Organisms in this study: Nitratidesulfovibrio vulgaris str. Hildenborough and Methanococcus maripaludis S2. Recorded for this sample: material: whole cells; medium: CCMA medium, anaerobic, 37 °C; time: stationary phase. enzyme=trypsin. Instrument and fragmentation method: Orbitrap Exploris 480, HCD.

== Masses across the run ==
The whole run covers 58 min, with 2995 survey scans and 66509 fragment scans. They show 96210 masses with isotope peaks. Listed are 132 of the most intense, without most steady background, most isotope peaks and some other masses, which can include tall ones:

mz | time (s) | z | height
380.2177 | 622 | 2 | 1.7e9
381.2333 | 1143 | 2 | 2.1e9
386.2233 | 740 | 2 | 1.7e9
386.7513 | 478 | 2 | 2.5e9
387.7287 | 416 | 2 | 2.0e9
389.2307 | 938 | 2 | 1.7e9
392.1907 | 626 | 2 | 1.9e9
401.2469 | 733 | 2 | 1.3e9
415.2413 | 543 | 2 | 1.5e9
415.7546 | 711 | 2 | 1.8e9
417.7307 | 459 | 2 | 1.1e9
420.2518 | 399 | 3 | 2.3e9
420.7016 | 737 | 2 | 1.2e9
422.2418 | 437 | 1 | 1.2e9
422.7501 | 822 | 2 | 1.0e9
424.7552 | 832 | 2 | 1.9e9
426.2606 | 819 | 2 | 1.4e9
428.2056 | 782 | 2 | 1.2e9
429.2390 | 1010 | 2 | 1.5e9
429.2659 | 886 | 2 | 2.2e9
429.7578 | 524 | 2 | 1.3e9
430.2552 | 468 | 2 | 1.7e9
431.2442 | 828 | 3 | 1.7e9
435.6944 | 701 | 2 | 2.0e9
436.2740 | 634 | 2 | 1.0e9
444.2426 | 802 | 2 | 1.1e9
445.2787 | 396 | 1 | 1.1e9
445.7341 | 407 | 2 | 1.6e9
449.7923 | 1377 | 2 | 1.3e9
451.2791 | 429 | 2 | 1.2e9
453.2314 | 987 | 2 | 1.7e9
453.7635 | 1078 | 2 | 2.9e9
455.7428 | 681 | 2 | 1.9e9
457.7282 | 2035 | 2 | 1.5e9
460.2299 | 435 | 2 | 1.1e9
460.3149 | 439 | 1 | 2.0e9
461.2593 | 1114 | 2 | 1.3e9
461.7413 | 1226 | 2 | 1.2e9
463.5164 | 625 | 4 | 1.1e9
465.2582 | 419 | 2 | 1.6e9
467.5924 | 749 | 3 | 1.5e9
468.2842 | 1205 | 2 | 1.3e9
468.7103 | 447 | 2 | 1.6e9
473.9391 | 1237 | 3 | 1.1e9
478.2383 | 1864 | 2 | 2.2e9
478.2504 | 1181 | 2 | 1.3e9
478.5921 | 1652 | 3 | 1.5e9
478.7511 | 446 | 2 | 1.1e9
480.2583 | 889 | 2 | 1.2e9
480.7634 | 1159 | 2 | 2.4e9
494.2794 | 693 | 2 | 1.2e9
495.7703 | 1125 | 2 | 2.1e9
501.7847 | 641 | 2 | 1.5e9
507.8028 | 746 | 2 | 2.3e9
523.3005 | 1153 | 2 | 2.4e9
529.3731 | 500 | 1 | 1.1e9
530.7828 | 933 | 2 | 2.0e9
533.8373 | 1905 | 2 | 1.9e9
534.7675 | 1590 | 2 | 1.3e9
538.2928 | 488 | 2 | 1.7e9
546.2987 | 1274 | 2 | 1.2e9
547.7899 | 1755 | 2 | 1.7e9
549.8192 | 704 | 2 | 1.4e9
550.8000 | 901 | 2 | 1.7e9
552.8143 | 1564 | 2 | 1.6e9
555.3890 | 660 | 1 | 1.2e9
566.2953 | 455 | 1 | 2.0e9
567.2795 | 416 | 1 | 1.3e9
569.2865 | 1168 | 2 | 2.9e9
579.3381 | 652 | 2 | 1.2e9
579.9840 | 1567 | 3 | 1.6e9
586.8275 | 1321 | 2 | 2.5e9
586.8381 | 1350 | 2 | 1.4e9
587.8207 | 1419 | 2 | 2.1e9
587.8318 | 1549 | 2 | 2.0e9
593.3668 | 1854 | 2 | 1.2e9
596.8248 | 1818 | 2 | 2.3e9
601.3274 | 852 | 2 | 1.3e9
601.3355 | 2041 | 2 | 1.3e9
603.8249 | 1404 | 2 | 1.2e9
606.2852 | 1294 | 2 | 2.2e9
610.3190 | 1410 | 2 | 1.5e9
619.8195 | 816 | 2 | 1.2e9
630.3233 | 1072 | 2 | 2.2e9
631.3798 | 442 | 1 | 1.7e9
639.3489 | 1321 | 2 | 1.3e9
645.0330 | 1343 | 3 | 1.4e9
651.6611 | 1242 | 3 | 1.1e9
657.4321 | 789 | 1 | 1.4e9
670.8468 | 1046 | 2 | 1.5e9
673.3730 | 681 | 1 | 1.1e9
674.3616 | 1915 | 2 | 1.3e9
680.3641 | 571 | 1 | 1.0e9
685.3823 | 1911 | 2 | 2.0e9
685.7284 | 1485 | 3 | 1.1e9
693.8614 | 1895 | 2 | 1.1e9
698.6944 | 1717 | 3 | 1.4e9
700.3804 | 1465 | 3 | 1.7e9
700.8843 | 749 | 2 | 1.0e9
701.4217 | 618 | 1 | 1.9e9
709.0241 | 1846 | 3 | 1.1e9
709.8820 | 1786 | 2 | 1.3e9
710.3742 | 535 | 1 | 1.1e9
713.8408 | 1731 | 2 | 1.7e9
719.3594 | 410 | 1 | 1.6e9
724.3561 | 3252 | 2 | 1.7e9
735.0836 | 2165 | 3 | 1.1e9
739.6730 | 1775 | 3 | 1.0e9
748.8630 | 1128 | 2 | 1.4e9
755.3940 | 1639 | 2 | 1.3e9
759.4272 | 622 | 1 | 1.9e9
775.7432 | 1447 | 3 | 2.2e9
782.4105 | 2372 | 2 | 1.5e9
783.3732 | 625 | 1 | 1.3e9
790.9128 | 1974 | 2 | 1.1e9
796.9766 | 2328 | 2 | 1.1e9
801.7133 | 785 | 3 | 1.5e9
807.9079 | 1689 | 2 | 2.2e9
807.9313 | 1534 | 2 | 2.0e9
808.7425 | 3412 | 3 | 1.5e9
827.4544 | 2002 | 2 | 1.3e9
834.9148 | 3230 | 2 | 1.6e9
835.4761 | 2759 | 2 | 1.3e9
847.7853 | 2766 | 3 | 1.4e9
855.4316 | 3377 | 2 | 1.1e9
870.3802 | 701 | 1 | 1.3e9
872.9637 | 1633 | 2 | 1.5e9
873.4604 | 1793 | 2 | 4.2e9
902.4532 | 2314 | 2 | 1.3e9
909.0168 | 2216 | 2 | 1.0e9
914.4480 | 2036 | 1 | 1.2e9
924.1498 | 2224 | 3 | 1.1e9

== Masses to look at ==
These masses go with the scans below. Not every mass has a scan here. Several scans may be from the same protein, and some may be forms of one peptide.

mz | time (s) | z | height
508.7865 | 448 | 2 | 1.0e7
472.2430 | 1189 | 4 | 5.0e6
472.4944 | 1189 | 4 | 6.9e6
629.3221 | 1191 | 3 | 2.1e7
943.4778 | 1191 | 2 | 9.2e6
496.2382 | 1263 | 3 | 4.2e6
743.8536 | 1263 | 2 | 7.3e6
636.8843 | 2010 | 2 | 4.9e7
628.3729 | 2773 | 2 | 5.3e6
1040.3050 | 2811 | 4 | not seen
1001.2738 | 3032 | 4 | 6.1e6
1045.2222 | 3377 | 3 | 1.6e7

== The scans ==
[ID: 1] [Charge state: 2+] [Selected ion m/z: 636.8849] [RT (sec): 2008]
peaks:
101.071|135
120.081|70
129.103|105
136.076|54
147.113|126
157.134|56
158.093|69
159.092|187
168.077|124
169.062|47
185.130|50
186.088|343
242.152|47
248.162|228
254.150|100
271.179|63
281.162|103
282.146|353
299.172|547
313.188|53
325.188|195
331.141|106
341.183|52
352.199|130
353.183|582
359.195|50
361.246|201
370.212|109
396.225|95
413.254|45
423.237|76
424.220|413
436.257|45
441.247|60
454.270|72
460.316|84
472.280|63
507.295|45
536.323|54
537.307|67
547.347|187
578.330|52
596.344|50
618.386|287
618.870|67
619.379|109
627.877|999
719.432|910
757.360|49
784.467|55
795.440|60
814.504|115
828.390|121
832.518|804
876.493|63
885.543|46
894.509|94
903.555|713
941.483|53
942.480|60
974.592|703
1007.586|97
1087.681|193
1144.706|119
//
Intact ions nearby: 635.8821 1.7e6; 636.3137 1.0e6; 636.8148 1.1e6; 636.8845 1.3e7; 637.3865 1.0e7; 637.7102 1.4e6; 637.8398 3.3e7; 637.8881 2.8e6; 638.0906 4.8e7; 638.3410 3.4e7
Ranking:
* QGLAALTASVLTK | high
Assignments:
y1: 147.113
y2: 248.162
y3: 361.246
y4: 460.316
y5: 547.347
y6: 618.386
y7: 719.432
y8: 832.518
y9: 903.555
y10: 974.592
y11: 1087.681
y12: 1144.706
b2: 186.088
b3: 299.172
b4: 370.212
b5: 441.247
y1-H2O: 129.103
y8-H2O: 814.504
y9-H2O: 885.543
b2-H2O: 168.077
b2-NH3: 169.062
b3-H2O: 281.162
b3-NH3: 282.146
b4-H2O: 352.199
b4-NH3: 353.183
b5-H2O: 423.237
b5-NH3: 424.220
b6-H2O: 536.323
b6-NH3: 537.307
b9-H2O: 795.440
b10-H2O: 894.509
b11-H2O: 1007.586
a1: 101.071
a2: 158.093
a3: 271.179
a5: 413.254
p-H2O++: 627.877
int. LA-CO: 157.134
int. LA: 185.130
int. GLA: 242.152
int. GLAA: 313.188
int. TASV: 359.195

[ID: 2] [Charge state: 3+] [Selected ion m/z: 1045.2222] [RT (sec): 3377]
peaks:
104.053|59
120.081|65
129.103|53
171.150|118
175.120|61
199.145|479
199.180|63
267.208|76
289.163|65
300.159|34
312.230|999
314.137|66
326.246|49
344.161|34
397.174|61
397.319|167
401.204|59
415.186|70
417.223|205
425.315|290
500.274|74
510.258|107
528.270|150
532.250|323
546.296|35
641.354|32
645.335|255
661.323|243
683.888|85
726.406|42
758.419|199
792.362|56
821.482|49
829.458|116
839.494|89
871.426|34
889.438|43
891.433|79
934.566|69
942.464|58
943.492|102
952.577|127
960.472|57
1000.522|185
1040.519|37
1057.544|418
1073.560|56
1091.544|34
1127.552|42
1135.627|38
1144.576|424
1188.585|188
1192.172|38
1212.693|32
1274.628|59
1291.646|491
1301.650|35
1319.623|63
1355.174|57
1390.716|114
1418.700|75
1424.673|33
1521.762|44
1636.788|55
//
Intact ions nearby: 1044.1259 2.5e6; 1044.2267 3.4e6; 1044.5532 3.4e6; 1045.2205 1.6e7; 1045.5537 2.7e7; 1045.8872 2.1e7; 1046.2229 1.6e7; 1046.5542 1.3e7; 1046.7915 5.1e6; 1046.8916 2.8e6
Ranking:
* VVLIPDTTLPYTALDMVFSGGNALLDQNR | high
Assignments:
y1: 175.120
y2: 289.163
y3: 417.223
y4: 532.250
y5: 645.335
y6: 758.419
y7: 829.458
y8: 943.492
y9: 1000.522
y10: 1057.544
y11: 1144.576
y12: 1291.646
y13: 1390.716
y14: 1521.762
y15: 1636.788
y20++: 1091.544
y25++: 1355.174
b2: 199.145
b3: 312.230
b4: 425.315
b8: 839.494
b9: 952.577
b11: 1212.693
y10-NH3: 1040.519
y11-NH3: 1127.552
y12-NH3: 1274.628
b8-H2O: 821.482
b9-H2O: 934.566
a2: 171.150
a4: 397.319
int. ALD: 300.159
int. PDT: 314.137
int. VLI: 326.246
int. TALD: 401.204
int. PDTT: 415.186
int. PDTTL: 528.270
int. PYTAL: 546.296
int. PYTALD: 661.323
immonium M: 104.053
immonium F: 120.081

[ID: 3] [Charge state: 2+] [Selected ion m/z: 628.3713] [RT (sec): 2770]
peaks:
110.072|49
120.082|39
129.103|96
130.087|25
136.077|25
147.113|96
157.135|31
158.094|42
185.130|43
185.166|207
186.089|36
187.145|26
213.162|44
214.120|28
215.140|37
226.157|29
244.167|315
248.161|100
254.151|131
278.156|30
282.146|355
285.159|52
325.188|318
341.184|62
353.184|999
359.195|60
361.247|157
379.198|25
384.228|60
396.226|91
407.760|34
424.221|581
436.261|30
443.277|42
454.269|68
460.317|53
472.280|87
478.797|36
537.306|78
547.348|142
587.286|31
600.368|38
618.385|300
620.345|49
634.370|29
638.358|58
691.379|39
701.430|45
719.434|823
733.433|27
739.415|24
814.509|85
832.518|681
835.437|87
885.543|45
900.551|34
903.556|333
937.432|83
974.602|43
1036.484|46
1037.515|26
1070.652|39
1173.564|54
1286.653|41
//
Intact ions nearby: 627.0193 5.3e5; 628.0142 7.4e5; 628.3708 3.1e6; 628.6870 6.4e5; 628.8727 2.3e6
Against scan 1, the neutral mass is about 17.03 Da lighter. Shared peaks include scan 1's y3, y4, y5, y6, y7, y8, y9 and y10. Shifted by that mass: that scan's b3 to 282.146, b4 to 353.184, b5 to 424.221.
Ranking:
* [Gln->pyro-Glu]-QGLAALTASVLTK | high
Assignments:
y1: 147.113
y2: 248.161
y3: 361.247
y4: 460.317
y5: 547.348
y6: 618.385
y7: 719.434
y8: 832.518
y9: 903.556
y10: 974.602
b3: 282.146
b4: 353.184
b5: 424.221
b6: 537.306
b7: 638.358
y1-H2O: 129.103
y1-NH3: 130.087
y7-H2O: 701.430
y8-H2O: 814.509
y8-H2O++: 407.760
y9-H2O: 885.543
y9-H2O++: 443.277
y10-H2O++: 478.797
y11-NH3: 1070.652
b7-H2O: 620.345
b8-H2O: 691.379
a3: 254.151
a4: 325.188
a5: 396.226
int. LA-CO: 157.135
int. LA: 185.130
int. VL-CO: 185.166
int. LT-CO: 187.145
int. VL: 213.162
int. LT: 215.140
int. TASV: 359.195

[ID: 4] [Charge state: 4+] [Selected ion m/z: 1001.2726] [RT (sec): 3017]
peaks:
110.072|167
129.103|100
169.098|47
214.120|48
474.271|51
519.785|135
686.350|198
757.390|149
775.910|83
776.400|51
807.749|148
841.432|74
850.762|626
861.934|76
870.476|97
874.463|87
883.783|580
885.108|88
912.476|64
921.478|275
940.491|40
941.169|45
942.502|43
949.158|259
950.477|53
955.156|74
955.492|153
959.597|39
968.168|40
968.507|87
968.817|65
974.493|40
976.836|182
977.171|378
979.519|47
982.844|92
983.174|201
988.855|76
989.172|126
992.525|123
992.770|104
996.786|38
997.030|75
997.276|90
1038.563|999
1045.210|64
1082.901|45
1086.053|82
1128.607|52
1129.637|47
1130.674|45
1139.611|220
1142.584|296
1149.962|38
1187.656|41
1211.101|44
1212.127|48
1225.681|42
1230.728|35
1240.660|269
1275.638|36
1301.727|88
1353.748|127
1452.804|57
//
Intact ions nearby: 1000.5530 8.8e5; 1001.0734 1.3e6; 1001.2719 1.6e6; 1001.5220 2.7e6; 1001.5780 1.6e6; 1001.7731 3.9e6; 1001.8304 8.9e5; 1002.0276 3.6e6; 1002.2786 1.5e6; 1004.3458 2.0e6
Ranking:
* TFTLSLREPSRFDGDMFGLLHEVLTTPALAPDEVAR | fairly high
Assignments:
y4: 474.271
y6: 686.350
y7: 757.390
y8: 870.476
y10: 1038.563
y10++: 519.785
y11: 1139.611
y12: 1240.660
y13: 1353.748
y14: 1452.804
b13++: 775.910
b15++: 861.934
b19++: 1086.053
b20++: 1142.584
b21++: 1211.101
b21+++: 807.749
b22++: 1275.638
b22+++: 850.762
b23+++: 883.783
b24+++: 921.478
b25+++: 955.156
b26+++: 988.855
p-H2O++++: 996.786
p-NH3++++: 997.030
int. PA: 169.098
immonium H: 110.072
b25+++ M+1: 955.492
p-NH3++++ M+1: 997.276

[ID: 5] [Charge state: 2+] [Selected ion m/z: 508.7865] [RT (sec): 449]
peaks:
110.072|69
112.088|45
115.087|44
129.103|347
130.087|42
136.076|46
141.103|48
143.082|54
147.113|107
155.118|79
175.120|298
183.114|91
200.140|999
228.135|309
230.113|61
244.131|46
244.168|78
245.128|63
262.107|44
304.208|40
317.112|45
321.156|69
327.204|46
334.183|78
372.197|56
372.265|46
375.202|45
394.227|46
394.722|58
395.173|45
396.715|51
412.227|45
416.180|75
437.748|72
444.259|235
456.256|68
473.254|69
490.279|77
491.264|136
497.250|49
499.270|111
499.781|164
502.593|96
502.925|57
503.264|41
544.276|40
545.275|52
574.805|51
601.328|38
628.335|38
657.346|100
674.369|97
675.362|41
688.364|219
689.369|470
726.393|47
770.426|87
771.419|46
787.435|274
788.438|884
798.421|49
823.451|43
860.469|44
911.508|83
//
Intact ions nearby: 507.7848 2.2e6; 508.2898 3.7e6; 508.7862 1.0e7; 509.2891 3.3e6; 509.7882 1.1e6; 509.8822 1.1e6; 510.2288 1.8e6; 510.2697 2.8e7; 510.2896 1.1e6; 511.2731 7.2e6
Ranking:
* AASLGASAGRR | medium
Assignments:
y1: 175.120
y7: 674.369
y8++: 394.227
y9++: 437.748
b2: 143.082
b3: 230.113
y7-NH3: 657.346
y8-NH3: 770.426
a2: 115.087
p-H2O++: 499.781
immonium R-NH3: 112.088
Probably mixed in: NIVSNDKPK/2 at m/z 507.79, with y1 147.113, b2 228.135, y2 244.168, b3 327.204, y5 601.328, y6 688.364, y7 787.435

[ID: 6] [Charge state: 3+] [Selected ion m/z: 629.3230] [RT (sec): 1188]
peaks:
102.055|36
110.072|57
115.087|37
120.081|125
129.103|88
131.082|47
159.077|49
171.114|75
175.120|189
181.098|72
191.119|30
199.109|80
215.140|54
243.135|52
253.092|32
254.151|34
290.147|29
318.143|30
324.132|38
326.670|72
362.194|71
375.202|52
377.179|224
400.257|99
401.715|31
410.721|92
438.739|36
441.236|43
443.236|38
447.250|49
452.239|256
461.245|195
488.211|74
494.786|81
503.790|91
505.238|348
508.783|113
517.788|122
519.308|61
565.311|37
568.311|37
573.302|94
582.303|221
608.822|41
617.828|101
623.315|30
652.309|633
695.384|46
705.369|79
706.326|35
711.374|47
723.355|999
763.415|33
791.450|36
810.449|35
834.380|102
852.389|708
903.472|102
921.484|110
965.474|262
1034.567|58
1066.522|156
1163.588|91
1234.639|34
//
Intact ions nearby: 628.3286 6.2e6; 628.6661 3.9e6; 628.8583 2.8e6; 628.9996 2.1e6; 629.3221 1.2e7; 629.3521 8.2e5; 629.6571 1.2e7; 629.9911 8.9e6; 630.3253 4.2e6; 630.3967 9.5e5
Ranking:
* GTLKHDAPTLEAFQSDR | high
Assignments:
y1: 175.120
y2: 290.147
y3: 377.179
y4: 505.238
y5: 652.309
y7: 852.389
y8: 965.474
y9: 1066.522
b2: 159.077
b4: 400.257
b7++: 362.194
b8++: 410.721
b9: 921.484
b9++: 461.245
b10: 1034.567
b10++: 517.788
b12: 1234.639
b12++: 617.828
y4-NH3: 488.211
y5-NH3++: 318.143
y6-NH3: 706.326
y7-H2O: 834.380
b3-H2O: 254.151
b5-H2O: 519.308
b7-H2O: 705.369
b8-H2O++: 401.715
b9-H2O: 903.472
b9-H2O++: 452.239
b10-H2O++: 508.783
b11-H2O++: 573.302
b12-H2O++: 608.822
a2: 131.082
p-H2O+++: 623.315
int. PT-CO: 171.114
int. PT-H2O: 181.098
int. PT: 199.109
int. TL: 215.140
int. LE: 243.135
int. HD: 253.092
int. HDA: 324.132
int. PTLE: 441.236
immonium E: 102.055
immonium H: 110.072
immonium F: 120.081

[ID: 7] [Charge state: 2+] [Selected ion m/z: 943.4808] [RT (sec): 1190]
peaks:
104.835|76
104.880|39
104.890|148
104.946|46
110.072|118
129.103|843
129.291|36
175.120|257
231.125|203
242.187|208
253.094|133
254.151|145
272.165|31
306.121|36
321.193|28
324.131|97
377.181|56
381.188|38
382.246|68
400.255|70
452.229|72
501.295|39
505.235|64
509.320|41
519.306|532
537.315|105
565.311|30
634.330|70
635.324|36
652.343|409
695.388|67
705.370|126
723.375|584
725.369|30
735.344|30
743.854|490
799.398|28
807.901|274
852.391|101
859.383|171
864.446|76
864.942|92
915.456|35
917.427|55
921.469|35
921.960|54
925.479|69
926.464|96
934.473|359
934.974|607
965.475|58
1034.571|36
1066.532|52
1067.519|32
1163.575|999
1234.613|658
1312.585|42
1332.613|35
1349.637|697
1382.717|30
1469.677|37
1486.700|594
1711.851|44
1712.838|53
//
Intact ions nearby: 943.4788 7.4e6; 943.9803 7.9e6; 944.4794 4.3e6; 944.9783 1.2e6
Same neutral mass as scan 6, in a different charge state and at about the same time. The peaks in common include scan 6's b9, b10, y1, y3, y4, y7, y8 and y9.
Ranking:
* GTLKHDAPTLEAFQSDR | high
Assignments:
y1: 175.120
y3: 377.181
y4: 505.235
y7: 852.391
y8: 965.475
y9: 1066.532
y10: 1163.575
y11: 1234.613
y12: 1349.637
y13: 1486.700
y13++: 743.854
y14++: 807.901
y15++: 864.446
b3: 272.165
b4: 400.255
b5: 537.315
b6: 652.343
b7: 723.375
b9: 921.469
b10: 1034.571
b16: 1711.851
y12-NH3: 1332.613
y13-NH3: 1469.677
y13-NH3++: 735.344
y14-NH3++: 799.398
b3-H2O: 254.151
b4-H2O: 382.246
b5-H2O: 519.306
b6-H2O: 634.330
b6-NH3: 635.324
b7-H2O: 705.370
a5: 509.320
a7: 695.388
p-H2O++: 934.473
p-NH3++: 934.974
int. LK: 242.187
int. HD: 253.094
int. HDA: 324.131
int. KHD: 381.188
int. KHDA: 452.229
immonium H: 110.072
y15++ M+1: 864.942

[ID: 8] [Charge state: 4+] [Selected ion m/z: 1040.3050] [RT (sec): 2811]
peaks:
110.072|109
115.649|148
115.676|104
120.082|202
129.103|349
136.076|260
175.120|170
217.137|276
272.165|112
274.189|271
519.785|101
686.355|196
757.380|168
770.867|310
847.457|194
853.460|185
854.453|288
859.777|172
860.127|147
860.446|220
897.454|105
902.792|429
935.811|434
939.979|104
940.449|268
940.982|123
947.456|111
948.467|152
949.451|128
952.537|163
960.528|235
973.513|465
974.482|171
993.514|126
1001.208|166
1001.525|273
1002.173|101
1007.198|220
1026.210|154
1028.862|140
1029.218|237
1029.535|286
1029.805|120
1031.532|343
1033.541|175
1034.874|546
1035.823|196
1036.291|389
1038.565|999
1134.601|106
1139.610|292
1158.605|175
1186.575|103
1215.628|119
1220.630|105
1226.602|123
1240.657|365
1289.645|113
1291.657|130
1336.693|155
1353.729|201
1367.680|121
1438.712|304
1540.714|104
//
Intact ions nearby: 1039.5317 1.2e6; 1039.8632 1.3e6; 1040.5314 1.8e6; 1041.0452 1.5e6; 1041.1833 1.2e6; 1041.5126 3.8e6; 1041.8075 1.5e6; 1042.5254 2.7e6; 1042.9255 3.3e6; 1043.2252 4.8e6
Against scan 4, the neutral mass is about 156.13 Da heavier. Recurring here: scan 4's y6, y7, y10, y10++, y11, y12 and y13. Shifted by that mass, divided by the ion's charge: scan 4's b15++ to 939.979 (b16++ here), b20++ to 1220.630 (b21++ here), b21+++ to 859.777 (b22+++ here), b22+++ to 902.792 (b23+++ here), b23+++ to 935.811 (b24+++ here).
Ranking:
* RTFTLSLREPSRFDGDMFGLLHEVLTTPALAPDEVAR | fairly high
Assignments:
y1: 175.120
y6: 686.355
y7: 757.380
y10: 1038.565
y10++: 519.785
y11: 1139.610
y12: 1240.657
y13: 1353.729
b16++: 939.979
b21++: 1220.630
b22+++: 859.777
b23+++: 902.792
b24+++: 935.811
b25+++: 973.513
b26+++: 1007.198
b30+++: 1134.601
immonium H: 110.072
immonium F: 120.082

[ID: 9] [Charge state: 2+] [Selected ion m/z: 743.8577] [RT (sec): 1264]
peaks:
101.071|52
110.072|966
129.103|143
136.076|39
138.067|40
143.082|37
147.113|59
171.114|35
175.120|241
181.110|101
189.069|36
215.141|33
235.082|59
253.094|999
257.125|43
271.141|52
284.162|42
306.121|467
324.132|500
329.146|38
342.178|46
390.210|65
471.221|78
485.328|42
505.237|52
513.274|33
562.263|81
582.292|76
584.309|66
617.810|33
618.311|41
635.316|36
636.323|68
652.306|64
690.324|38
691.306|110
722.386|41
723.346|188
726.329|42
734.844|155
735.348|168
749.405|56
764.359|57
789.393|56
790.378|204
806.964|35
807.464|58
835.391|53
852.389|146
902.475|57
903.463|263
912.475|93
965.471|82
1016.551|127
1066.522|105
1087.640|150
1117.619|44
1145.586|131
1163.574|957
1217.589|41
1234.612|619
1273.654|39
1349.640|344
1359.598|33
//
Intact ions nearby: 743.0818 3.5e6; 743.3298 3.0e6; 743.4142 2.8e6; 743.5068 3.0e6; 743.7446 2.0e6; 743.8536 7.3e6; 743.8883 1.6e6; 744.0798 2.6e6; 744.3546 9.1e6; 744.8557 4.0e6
Relative to scan 7, this peptide measures about 399.25 Da lighter. Recurring here: that scan's y1, y4, y7, y8, y9, y10, y11 and y12. Shifted by that mass: that scan's b6 to 253.094 (b2 here), b7 to 324.132 (b3 here), b10 to 635.316 (b6 here).
Ranking:
* HDAPTLEAFQSDR | high
Assignments:
y1: 175.120
y4: 505.237
y5: 652.306
y6: 723.346
y7: 852.389
y8: 965.471
y9: 1066.522
y10: 1163.574
y10++: 582.292
y11: 1234.612
y11++: 617.810
y12: 1349.640
b2: 253.094
b3: 324.132
b6: 635.316
b7: 764.359
b8: 835.391
y11-NH3: 1217.589
b2-H2O: 235.082
b3-H2O: 306.121
p-H2O++: 734.844
int. TL: 215.141
immonium Q: 101.071
immonium H: 110.072
y11++ M+1: 618.311
p-H2O++ M+1: 735.348

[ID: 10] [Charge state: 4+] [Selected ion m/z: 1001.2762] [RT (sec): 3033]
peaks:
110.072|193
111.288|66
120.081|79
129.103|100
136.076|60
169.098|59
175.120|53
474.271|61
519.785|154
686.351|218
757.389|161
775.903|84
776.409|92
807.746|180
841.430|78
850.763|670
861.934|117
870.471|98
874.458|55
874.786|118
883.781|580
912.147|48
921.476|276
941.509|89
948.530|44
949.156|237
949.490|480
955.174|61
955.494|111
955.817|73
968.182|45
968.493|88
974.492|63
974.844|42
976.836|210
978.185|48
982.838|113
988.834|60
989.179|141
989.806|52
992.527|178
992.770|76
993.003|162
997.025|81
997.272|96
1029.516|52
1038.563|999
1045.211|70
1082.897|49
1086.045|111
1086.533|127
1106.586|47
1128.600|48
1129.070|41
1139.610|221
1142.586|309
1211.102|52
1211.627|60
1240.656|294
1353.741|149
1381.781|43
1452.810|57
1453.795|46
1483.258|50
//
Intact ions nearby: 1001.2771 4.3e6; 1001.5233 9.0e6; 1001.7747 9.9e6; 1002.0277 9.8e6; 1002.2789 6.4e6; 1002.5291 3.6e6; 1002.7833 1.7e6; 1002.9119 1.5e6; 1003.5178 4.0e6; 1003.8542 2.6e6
The same precursor as scan 4 and at about the same time. Recurring here: scan 4's y7, y8, y10, y10++, y11, y12, y13 and y14.
Ranking:
* TFTLSLREPSRFDGDMFGLLHEVLTTPALAPDEVAR | fairly high
Assignments:
y1: 175.120
y4: 474.271
y6: 686.351
y7: 757.389
y8: 870.471
y9: 941.509
y10: 1038.563
y10++: 519.785
y11: 1139.610
y12: 1240.656
y13: 1353.741
y14: 1452.810
b8: 948.530
b13++: 775.903
b15++: 861.934
b19++: 1086.045
b20++: 1142.586
b21++: 1211.102
b21+++: 807.746
b22+++: 850.763
b23+++: 883.781
b24+++: 921.476
b26+++: 988.834
p-NH3++++: 997.025
int. PA: 169.098
immonium H: 110.072
immonium F: 120.081
b13++ M+1: 776.409
p-NH3++++ M+1: 997.272

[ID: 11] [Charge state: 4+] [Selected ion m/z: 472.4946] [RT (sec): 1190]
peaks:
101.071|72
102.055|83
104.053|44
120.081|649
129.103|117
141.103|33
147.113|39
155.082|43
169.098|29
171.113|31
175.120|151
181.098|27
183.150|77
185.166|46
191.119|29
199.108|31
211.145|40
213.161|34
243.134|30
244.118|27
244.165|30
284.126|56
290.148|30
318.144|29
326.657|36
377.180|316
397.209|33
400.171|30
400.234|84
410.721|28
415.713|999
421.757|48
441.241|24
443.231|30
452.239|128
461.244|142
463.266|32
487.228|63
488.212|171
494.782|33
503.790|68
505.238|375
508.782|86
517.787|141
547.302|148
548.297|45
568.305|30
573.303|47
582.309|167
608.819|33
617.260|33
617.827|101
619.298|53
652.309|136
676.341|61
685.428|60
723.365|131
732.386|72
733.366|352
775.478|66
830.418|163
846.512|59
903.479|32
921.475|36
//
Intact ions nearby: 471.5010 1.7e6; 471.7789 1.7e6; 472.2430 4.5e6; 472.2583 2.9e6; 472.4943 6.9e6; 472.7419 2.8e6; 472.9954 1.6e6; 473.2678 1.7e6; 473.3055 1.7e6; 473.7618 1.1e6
Ranking:
* GTLKHDAPTLEAFQSDR at M+1 | high
Assignments:
y1: 175.120
y2: 290.148
y3: 377.180
y4: 505.238
y5: 652.309
y5++: 326.657
b8++: 410.721
b9: 921.475
b9++: 461.244
b10++: 517.787
b11++: 582.309
b12++: 617.827
y4-H2O: 487.228
y4-NH3: 488.212
y4-H2O++: 244.118
y5-NH3++: 318.144
b9-H2O: 903.479
b9-H2O++: 452.239
b10-H2O++: 508.782
b11-H2O++: 573.303
b12-H2O++: 608.819
a3: 244.165
int. AP-CO: 141.103
int. AP: 169.098
int. PT-CO: 171.113
int. PT-H2O: 181.098
int. PT: 199.108
int. LE: 243.134
int. DAP: 284.126
immonium Q: 101.071
immonium E: 102.055
immonium F: 120.081

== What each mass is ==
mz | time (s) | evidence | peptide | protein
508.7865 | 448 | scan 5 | AASLGASAGRR (uncertain) | Peptidase, M16 family (Q72C54), if the peptide is right
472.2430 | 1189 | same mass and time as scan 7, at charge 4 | GTLKHDAPTLEAFQSDR | Peptidase, M16 family (Q72C54)
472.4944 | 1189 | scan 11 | GTLKHDAPTLEAFQSDR at M+1 | Peptidase, M16 family (Q72C54)
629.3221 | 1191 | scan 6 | GTLKHDAPTLEAFQSDR | Peptidase, M16 family (Q72C54)
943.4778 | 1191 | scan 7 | GTLKHDAPTLEAFQSDR | Peptidase, M16 family (Q72C54)
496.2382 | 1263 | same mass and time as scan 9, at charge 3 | HDAPTLEAFQSDR | Peptidase, M16 family (Q72C54)
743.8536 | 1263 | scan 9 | HDAPTLEAFQSDR | Peptidase, M16 family (Q72C54)
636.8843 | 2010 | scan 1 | QGLAALTASVLTK | Peptidase, M16 family (Q72C54)
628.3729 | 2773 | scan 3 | [Gln->pyro-Glu]-QGLAALTASVLTK | Peptidase, M16 family (Q72C54)
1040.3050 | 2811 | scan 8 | RTFTLSLREPSRFDGDMFGLLHEVLTTPALAPDEVAR | Peptidase, M16 family (Q72C54)
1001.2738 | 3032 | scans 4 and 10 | TFTLSLREPSRFDGDMFGLLHEVLTTPALAPDEVAR | Peptidase, M16 family (Q72C54)
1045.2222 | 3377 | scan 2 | VVLIPDTTLPYTALDMVFSGGNALLDQNR | Peptidase, M16 family (Q72C54)

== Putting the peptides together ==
- Scans 1, 2, 3, 4, 6, 7, 8, 9, 10 and 11: 6 peptides of Peptidase, M16 family (DVU_1430, Q72C54, Nitratidesulfovibrio vulgaris). These scans cover residues 479-537 and 548-584 of its 868 residues. Scan 5 may belong here too.